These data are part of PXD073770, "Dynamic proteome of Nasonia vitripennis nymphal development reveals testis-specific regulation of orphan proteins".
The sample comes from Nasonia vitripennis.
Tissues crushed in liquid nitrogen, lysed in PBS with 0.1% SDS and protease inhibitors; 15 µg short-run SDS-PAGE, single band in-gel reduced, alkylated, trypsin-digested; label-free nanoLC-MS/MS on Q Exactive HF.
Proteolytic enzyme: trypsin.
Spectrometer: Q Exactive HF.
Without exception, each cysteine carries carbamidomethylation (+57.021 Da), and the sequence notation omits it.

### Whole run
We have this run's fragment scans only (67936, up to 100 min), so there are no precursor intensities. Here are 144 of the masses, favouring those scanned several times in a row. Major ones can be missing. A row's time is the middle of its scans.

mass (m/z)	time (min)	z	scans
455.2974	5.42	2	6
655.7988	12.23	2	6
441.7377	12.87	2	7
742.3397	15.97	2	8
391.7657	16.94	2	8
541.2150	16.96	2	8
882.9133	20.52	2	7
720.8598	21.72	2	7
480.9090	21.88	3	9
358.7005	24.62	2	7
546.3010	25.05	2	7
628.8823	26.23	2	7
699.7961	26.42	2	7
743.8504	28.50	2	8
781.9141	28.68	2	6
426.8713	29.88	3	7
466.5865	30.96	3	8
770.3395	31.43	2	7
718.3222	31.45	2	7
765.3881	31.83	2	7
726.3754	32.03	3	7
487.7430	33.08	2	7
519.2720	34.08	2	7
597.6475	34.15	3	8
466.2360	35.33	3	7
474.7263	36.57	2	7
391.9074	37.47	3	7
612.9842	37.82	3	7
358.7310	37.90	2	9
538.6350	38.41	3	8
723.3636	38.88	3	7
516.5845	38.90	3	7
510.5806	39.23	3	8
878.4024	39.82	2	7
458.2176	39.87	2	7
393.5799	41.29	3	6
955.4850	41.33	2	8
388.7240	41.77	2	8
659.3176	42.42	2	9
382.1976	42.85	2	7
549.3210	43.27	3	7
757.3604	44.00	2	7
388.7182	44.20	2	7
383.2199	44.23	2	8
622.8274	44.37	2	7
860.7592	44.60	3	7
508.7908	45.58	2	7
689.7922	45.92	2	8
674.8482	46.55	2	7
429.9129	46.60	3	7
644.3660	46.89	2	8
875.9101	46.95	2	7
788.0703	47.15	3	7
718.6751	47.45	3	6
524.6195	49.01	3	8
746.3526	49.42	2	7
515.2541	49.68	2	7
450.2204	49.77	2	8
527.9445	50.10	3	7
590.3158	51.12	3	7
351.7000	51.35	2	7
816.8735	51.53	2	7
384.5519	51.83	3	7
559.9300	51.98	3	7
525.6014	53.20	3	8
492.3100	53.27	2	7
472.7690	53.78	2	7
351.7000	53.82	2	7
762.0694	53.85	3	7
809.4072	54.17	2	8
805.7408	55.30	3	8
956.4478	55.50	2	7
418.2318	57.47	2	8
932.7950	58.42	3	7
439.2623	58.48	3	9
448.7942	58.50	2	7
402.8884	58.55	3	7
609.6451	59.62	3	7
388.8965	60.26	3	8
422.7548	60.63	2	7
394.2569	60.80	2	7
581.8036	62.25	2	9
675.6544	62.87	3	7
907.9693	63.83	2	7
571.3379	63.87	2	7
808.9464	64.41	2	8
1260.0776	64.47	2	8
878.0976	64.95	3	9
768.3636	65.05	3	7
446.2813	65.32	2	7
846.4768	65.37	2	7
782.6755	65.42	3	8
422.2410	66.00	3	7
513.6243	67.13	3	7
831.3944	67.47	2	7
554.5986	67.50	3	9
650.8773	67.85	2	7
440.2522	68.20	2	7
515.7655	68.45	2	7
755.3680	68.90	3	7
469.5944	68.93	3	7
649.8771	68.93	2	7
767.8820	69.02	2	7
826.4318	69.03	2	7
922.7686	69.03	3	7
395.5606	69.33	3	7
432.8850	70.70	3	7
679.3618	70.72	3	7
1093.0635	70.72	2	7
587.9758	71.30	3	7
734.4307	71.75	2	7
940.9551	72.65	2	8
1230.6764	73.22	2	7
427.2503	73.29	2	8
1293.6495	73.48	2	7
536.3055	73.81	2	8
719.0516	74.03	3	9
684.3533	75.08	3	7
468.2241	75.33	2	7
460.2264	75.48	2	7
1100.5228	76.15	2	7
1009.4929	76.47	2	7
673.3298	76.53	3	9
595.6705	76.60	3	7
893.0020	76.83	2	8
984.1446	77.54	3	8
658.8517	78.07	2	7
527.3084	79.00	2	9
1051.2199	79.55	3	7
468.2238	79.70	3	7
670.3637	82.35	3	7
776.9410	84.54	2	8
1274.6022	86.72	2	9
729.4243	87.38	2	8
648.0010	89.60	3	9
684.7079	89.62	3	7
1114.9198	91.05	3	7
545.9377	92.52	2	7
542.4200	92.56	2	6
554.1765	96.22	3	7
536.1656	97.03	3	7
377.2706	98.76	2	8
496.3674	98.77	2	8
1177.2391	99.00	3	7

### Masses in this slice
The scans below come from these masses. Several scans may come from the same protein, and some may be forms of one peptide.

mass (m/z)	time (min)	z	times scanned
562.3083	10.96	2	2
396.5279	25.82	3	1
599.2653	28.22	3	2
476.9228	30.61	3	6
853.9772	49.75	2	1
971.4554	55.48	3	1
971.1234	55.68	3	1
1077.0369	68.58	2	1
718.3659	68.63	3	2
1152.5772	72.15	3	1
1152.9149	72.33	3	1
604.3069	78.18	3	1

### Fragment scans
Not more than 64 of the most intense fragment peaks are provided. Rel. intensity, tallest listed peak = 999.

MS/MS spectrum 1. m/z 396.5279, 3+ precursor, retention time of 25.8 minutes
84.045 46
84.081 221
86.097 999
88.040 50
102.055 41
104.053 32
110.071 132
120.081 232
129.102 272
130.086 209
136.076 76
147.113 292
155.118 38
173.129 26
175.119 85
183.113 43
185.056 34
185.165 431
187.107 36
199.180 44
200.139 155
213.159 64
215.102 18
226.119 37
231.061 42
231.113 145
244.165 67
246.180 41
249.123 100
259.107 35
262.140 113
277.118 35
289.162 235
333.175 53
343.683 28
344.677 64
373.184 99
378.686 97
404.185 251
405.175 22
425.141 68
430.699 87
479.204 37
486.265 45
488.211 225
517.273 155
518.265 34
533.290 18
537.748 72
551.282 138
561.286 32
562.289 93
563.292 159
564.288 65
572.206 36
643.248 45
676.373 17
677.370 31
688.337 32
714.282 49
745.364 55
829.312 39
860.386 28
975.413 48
Explained peaks:
  147.113 y1
  262.140 y2
  333.175 y3
  551.282 y5
  688.337 y6
  344.677 y6++
  745.364 y7
  373.184 y7++
  860.386 y8
  430.699 y8++
  975.413 y9
  488.211 y9++
  537.748 y10++
  213.159 b2
  129.102 y1-H2O
  130.086 y1-NH3
  479.204 y9-H2O++
  185.165 a2
  187.107 int VD-CO
  215.102 int VD
  231.061 int DD
  405.175 int FAAD
  425.141 int DDGH
  84.081 imm K-NH3
  86.097 imm L/I
  88.040 imm D
  110.071 imm H
  120.081 imm F
Putative peptide: LVDDGHFAADK
Confidence: confident

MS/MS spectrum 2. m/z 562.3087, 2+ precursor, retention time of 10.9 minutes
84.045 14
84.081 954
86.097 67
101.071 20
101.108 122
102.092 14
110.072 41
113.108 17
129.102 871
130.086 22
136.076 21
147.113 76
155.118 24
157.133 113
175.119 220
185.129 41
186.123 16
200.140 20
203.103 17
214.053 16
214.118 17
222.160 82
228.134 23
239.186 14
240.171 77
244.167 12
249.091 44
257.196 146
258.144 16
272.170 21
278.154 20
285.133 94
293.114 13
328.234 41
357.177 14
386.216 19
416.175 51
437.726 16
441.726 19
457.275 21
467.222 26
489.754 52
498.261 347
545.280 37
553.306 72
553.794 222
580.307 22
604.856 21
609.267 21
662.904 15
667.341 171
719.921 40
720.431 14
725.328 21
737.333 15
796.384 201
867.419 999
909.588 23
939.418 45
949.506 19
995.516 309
Explained peaks:
  175.119 y1
  467.222 y3
  580.307 y4
  667.341 y5
  796.384 y6
  867.419 y7
  995.516 y8
  498.261 y8++
  257.196 b2
  328.234 b3
  457.275 b4
  949.506 b8
  239.186 b2-H2O
  240.171 b2-NH3
  101.108 a1
  553.306 precursor-H2O++
  553.794 precursor-NH3++
  200.140 int KA
  293.114 int YE
  84.045 imm E-H2O
  84.081 imm K-NH3
  86.097 imm L/I
  136.076 imm Y
Putative peptide: KKAESIYER
Confidence: confident

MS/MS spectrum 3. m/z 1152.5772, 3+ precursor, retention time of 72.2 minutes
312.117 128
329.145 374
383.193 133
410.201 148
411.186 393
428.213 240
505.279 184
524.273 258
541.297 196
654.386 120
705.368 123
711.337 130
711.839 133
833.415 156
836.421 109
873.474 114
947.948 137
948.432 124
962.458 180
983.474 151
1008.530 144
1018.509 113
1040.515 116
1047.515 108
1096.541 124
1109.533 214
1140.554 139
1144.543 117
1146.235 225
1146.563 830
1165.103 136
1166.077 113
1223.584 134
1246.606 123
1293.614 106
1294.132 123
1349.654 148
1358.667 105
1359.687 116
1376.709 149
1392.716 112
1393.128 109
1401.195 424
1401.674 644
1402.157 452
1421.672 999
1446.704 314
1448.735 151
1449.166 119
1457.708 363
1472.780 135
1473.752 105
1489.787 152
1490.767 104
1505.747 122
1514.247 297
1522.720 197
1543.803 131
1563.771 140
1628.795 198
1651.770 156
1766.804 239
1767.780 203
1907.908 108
Explained peaks:
  505.279 y4
  705.368 y6
  833.415 y7
  962.458 y8
  1109.533 y9
  1223.584 y10
  1421.672 y12
  711.337 y12++
  1522.720 y13
  1651.770 y14
  1766.804 y15
  947.948 y16++
  983.474 y17++
  1096.541 y19++
  1293.614 y22++
  1401.195 y24++
  1457.708 y25++
  1514.247 y26++
  1563.771 y27++
  329.145 b3
  428.213 b4
  541.297 b5
  654.386 b6
  1376.709 b12
  1489.787 b13
  1448.735 y25-H2O++
  1505.747 y26-NH3++
  312.117 b3-NH3
  410.201 b4-H2O
  411.186 b4-NH3
  524.273 b5-NH3
  1246.606 b11-NH3
  1359.687 b12-NH3
  1472.780 b13-NH3
  1543.803 b14-NH3
  1008.530 b18-H2O++
  1165.103 b21-NH3++
  1146.235 precursor-H2O+++
  1146.563 precursor-NH3+++
  711.839 y12++ isotope
Putative peptide: QAEVLLSQQEHILAKDETPTNFEQAENMIK at M+1
Confidence: confident

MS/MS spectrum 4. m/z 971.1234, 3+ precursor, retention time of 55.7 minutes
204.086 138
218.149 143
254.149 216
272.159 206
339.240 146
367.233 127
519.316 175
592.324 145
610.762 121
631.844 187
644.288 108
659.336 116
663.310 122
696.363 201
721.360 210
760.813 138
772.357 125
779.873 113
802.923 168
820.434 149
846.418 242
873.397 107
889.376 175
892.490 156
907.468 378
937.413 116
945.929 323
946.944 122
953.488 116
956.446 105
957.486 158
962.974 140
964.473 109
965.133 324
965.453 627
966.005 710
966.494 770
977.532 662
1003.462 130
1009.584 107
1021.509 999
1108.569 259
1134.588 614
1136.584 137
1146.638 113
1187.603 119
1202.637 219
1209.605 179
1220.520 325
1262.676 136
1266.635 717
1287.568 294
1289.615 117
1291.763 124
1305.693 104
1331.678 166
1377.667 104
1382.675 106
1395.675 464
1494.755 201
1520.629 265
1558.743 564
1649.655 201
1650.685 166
Explained peaks:
  592.324 y5
  721.360 y6
  820.434 y7
  907.468 y8
  1021.509 y9
  1134.588 y10
  1262.676 y11
  631.844 y11++
  696.363 y12++
  846.418 y15++
  772.357 b6
  873.397 b7
  1220.520 b10
  610.762 b10++
  1520.629 b13
  760.813 b13++
  1649.655 b14
  889.376 b15++
  945.929 b16++
  956.446 b8-H2O
  937.413 b16-NH3++
  965.133 precursor-H2O+++
  965.453 precursor-NH3+++
Putative peptide: RHEAFMTTMDANDEKINSVEQFAAR
Confidence: probable

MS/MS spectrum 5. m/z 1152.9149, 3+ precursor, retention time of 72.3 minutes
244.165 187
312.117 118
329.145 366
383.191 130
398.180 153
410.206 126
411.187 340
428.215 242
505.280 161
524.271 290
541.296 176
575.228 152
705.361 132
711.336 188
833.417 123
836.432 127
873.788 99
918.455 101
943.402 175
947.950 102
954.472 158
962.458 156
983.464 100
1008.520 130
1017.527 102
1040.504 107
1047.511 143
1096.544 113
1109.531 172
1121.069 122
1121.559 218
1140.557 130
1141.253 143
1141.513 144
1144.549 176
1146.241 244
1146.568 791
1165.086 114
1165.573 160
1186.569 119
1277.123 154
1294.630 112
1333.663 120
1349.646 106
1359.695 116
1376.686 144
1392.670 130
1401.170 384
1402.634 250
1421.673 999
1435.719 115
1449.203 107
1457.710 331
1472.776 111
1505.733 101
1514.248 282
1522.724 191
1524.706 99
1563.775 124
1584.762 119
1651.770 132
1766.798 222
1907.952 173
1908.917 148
Explained peaks:
  505.280 y4
  705.361 y6
  833.417 y7
  962.458 y8
  1109.531 y9
  1421.673 y12
  711.336 y12++
  1522.724 y13
  1651.770 y14
  1766.798 y15
  947.950 y16++
  983.464 y17++
  1096.544 y19++
  1165.086 y20++
  1401.170 y24++
  1457.710 y25++
  1514.248 y26++
  1563.775 y27++
  329.145 b3
  428.215 b4
  541.296 b5
  1017.527 b18++
  1392.670 y24-NH3++
  1449.203 y25-NH3++
  1505.733 y26-NH3++
  312.117 b3-NH3
  410.206 b4-H2O
  411.187 b4-NH3
  524.271 b5-NH3
  1359.695 b12-NH3
  1472.776 b13-NH3
  1008.520 b18-H2O++
  1146.241 precursor-H2O+++
  1146.568 precursor-NH3+++
Putative peptide: QAEVLLSQQEHILAKDETPTNFEQAENMIK at M+2
Confidence: confident

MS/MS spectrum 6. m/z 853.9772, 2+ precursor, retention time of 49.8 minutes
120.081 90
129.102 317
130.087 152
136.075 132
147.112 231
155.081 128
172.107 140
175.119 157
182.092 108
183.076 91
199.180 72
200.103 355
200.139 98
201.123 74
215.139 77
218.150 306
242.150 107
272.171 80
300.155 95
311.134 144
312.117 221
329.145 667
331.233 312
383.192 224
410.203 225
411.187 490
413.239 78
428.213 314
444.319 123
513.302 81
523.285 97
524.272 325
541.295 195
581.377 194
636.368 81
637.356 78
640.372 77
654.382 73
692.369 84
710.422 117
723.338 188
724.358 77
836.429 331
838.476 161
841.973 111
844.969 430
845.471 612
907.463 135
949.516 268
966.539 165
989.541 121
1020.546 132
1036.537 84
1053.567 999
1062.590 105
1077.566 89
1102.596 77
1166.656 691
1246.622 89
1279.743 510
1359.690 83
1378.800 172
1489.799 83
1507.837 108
Explained peaks:
  147.112 y1
  218.150 y2
  331.233 y3
  444.319 y4
  581.377 y5
  710.422 y6
  838.476 y7
  966.539 y8
  1053.567 y9
  1166.656 y10
  1279.743 y11
  640.372 y11++
  1378.800 y12
  1507.837 y13
  200.103 b2
  329.145 b3
  428.213 b4
  541.295 b5
  654.382 b6
  1489.799 b13
  129.102 y1-H2O
  130.087 y1-NH3
  200.139 y2-H2O
  201.123 y2-NH3
  949.516 y8-NH3
  1036.537 y9-NH3
  182.092 b2-H2O
  183.076 b2-NH3
  311.134 b3-H2O
  312.117 b3-NH3
  410.203 b4-H2O
  411.187 b4-NH3
  523.285 b5-H2O
  524.272 b5-NH3
  636.368 b6-H2O
  637.356 b6-NH3
  1359.690 b12-NH3
  172.107 a2
  513.302 a5
  844.969 precursor-H2O++
  300.155 int AEV
  413.239 int AEVL
  845.471 precursor-H2O++ isotope
Putative peptide: QAEVLLSQQEHILAK
Confidence: confident

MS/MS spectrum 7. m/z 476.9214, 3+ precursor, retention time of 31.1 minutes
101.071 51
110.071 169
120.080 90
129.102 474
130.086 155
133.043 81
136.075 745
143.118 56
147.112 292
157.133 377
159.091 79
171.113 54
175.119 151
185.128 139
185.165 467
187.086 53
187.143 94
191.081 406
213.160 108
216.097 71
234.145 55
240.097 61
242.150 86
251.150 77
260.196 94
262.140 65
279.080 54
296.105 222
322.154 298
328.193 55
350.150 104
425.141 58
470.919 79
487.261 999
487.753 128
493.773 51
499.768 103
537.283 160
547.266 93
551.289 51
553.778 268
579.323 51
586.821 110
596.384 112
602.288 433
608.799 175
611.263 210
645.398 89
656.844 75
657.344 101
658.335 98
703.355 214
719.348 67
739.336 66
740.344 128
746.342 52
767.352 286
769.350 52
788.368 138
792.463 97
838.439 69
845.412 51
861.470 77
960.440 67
Against scan 1, the neutral mass is about 241.18 Da heavier. Recurring here: that scan's b2 and y1. Shifted by that mass, divided by the ion's charge: scan 1's y5 to 792.463 (y7 here), y7++ to 493.773 (y9++ here), y8++ to 551.289 (y10++ here), y9++ to 608.799 (y11++ here), y10++ to 658.335 (y12++ here).
Explained peaks:
  147.112 y1
  260.196 y2
  645.398 y6
  792.463 y7
  493.773 y9++
  551.289 y10++
  608.799 y11++
  658.335 y12++
  213.160 b2
  328.193 b3
  129.102 y1-H2O
  130.086 y1-NH3
  185.165 a2
  470.919 precursor-H2O+++
  425.141 int DDGH
  110.071 imm H
  120.080 imm F
Putative peptide: LVDDGHFAADKIK
Confidence: confident

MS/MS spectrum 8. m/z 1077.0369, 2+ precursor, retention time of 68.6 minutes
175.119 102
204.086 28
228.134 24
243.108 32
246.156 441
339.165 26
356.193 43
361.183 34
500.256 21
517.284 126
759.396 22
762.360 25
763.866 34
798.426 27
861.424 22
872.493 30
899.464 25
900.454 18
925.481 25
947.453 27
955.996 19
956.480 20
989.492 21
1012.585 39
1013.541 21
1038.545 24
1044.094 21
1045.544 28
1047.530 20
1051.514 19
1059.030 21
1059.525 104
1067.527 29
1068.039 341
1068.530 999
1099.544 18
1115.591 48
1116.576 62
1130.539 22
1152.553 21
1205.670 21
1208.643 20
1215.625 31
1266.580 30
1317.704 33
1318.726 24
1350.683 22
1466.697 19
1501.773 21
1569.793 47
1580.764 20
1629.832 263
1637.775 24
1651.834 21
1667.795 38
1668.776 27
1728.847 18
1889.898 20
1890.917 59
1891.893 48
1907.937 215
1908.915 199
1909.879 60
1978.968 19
Explained peaks:
  175.119 y1
  246.156 y2
  361.183 y3
  517.284 y4
  955.996 y16++
  243.108 b2
  356.193 b3
  1907.937 b16
  1978.968 b17
  500.256 y4-NH3
  762.360 y6-NH3
  861.424 y7-NH3
  989.492 y8-NH3
  1152.553 y9-NH3
  1266.580 y10-NH3
  1466.697 y12-NH3
  1580.764 y13-NH3
  1667.795 y14-NH3
  339.165 b3-NH3
  1130.539 b10-NH3
  1889.898 b16-H2O
  1890.917 b16-NH3
  1068.039 precursor-H2O++
  1068.530 precursor-NH3++
  228.134 int NL
Putative peptide: QNLLSNSLNYQVFDRDAR
Confidence: probable

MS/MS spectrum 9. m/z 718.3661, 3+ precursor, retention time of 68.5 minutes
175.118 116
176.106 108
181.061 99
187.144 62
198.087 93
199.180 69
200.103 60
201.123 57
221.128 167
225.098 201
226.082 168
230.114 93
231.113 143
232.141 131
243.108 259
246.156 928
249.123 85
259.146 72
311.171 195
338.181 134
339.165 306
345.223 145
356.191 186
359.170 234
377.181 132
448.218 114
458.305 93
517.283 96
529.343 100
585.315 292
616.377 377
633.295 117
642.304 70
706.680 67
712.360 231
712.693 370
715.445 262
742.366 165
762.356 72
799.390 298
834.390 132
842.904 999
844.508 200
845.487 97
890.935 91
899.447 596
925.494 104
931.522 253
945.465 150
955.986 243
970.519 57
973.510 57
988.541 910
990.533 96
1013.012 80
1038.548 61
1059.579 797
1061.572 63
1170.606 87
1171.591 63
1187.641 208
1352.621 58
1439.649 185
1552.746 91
Same neutral mass as scan 8, in a different charge state and at about the same time. Recurring here: that scan's b2, b3, y1, y2, y4 and y16++.
Explained peaks:
  175.118 y1
  246.156 y2
  517.283 y4
  259.146 y4++
  642.304 y10++
  742.366 y12++
  799.390 y13++
  842.904 y14++
  899.447 y15++
  955.986 y16++
  1013.012 y17++
  243.108 b2
  356.191 b3
  762.356 y6-NH3
  834.390 y14-NH3++
  890.935 y15-NH3++
  225.098 b2-H2O
  226.082 b2-NH3
  338.181 b3-H2O
  339.165 b3-NH3
  945.465 b16-H2O++
  712.360 precursor-H2O+++
  712.693 precursor-NH3+++
  201.123 int LS
Putative peptide: QNLLSNSLNYQVFDRDAR
Confidence: confident

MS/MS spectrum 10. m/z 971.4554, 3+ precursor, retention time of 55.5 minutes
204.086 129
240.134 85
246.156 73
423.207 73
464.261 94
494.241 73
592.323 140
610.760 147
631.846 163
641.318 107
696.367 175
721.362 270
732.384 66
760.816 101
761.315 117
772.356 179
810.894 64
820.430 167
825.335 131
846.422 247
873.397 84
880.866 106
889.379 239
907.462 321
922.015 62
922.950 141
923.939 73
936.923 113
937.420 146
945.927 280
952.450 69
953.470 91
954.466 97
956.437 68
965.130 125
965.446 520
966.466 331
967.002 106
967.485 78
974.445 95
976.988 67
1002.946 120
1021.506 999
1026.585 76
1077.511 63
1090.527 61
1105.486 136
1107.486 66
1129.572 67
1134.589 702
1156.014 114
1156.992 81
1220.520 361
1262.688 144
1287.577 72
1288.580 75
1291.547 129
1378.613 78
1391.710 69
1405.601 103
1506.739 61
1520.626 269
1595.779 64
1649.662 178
Explained peaks:
  246.156 y2
  464.261 y4
  592.323 y5
  721.362 y6
  820.430 y7
  907.462 y8
  1021.506 y9
  1134.589 y10
  1262.688 y11
  631.846 y11++
  1391.710 y12
  696.367 y12++
  1506.739 y13
  810.894 y14++
  846.422 y15++
  423.207 b3
  494.241 b4
  641.318 b5
  772.356 b6
  873.397 b7
  974.445 b8
  1105.486 b9
  1220.520 b10
  610.760 b10++
  1291.547 b11
  1405.601 b12
  1520.626 b13
  760.816 b13++
  1649.662 b14
  825.335 b14++
  889.379 b15++
  945.927 b16++
  1002.946 b17++
  956.437 b8-H2O
  880.866 b15-NH3++
  936.923 b16-H2O++
  937.420 b16-NH3++
  965.130 precursor-H2O+++
  965.446 precursor-NH3+++
  761.315 b13++ isotope
Putative peptide: RHEAFMTTMDANDEKINSVEQFAAR at M+1
Confidence: confident

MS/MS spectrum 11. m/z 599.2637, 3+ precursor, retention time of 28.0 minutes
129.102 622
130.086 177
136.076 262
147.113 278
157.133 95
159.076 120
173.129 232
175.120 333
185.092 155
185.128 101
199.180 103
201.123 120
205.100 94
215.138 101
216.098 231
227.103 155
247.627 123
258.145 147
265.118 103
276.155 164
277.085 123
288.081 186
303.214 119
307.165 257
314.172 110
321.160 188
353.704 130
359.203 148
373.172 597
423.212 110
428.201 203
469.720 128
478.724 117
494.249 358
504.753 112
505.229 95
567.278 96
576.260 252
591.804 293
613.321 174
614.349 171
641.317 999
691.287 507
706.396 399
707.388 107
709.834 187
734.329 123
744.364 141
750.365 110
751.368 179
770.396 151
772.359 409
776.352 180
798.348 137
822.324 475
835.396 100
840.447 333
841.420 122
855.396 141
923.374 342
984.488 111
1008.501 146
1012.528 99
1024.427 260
Explained peaks:
  147.113 y1
  276.155 y2
  505.229 y4
  576.260 y5
  691.287 y6
  822.324 y7
  923.374 y8
  1024.427 y9
  423.212 b3
  494.249 b4
  247.627 b4++
  641.317 b5
  321.160 b5++
  772.359 b6
  129.102 y1-H2O
  130.086 y1-NH3
  258.145 y2-H2O
  373.172 y3-H2O
  855.396 b7-H2O
  428.201 b7-H2O++
  478.724 b8-H2O++
  613.321 a5
  744.364 a6
Putative peptide: RHEAFMTTMDANDEK
Confidence: confident

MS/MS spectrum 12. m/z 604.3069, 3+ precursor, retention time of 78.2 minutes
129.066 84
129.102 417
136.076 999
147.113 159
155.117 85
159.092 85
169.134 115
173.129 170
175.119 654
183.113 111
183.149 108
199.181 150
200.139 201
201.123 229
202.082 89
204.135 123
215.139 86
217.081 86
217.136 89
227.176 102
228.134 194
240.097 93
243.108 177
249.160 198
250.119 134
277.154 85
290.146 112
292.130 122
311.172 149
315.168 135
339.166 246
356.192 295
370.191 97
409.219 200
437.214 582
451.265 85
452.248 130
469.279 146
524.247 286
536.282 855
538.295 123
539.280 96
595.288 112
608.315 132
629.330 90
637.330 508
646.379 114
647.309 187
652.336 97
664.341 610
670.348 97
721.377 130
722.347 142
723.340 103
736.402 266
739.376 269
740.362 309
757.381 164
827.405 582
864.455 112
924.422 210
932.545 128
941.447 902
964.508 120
Relative to scan 8, this peptide measures about 342.16 Da lighter. Shared peaks include that scan's b2, b3 and y1.
Explained peaks:
  175.119 y1
  290.146 y2
  437.214 y3
  536.282 y4
  664.341 y5
  827.405 y6
  941.447 y7
  243.108 b2
  356.192 b3
  469.279 b4
  670.348 b6
  757.381 b7
  647.309 y5-NH3
  924.422 y7-NH3
  339.166 b3-NH3
  451.265 b4-H2O
  452.248 b4-NH3
  538.295 b5-H2O
  539.280 b5-NH3
  652.336 b6-H2O
  739.376 b7-H2O
  740.362 b7-NH3
  173.129 int LS-CO
  183.113 int LS-H2O
  199.181 int LL-CO
  200.139 int NL-CO
  201.123 int LS
  202.082 int SN
  227.176 int LL
  228.134 int NL
  292.130 int YQ
  315.168 int LSN
  136.076 imm Y
Putative peptide: QNLLSNSLNYQVFDR
Confidence: confident
Probable second peptide in the scan: ESTDTDTAEQVIDSFR/3 at m/z 605.27, with b2 217.081, y3 409.219, y4 524.247, y5 637.330, y6 736.402, y7 864.455

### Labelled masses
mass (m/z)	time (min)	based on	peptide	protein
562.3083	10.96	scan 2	KKAESIYER	Spectrin beta chain (A0A7M7QK87)
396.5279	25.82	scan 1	LVDDGHFAADK	Spectrin beta chain (A0A7M7QK87)
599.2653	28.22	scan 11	RHEAFMTTMDANDEK	Spectrin beta chain (A0A7M7QK87)
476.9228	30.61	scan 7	LVDDGHFAADKIK	Spectrin beta chain (A0A7M7QK87)
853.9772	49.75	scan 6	QAEVLLSQQEHILAK	Spectrin beta chain (A0A7M7QK87)
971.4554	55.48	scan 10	RHEAFMTTMDANDEKINSVEQFAAR at M+1	Spectrin beta chain (A0A7M7QK87)
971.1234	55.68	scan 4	RHEAFMTTMDANDEKINSVEQFAAR	Spectrin beta chain (A0A7M7QK87)
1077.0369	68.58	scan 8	QNLLSNSLNYQVFDRDAR	Spectrin beta chain (A0A7M7QK87)
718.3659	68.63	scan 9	QNLLSNSLNYQVFDRDAR	Spectrin beta chain (A0A7M7QK87)
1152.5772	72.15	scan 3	QAEVLLSQQEHILAKDETPTNFEQAENMIK at M+1	Spectrin beta chain (A0A7M7QK87)
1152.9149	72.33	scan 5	QAEVLLSQQEHILAKDETPTNFEQAENMIK at M+2	Spectrin beta chain (A0A7M7QK87)
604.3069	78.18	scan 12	QNLLSNSLNYQVFDR	Spectrin beta chain (A0A7M7QK87)

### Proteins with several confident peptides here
- Scans 1, 2, 3, 4, 5, 6, 7, 8, 9, 10, 11 and 12: 9 peptides of Spectrin beta chain (A0A7M7QK87). These scans cover residues 1160-1254 of its 2313 residues.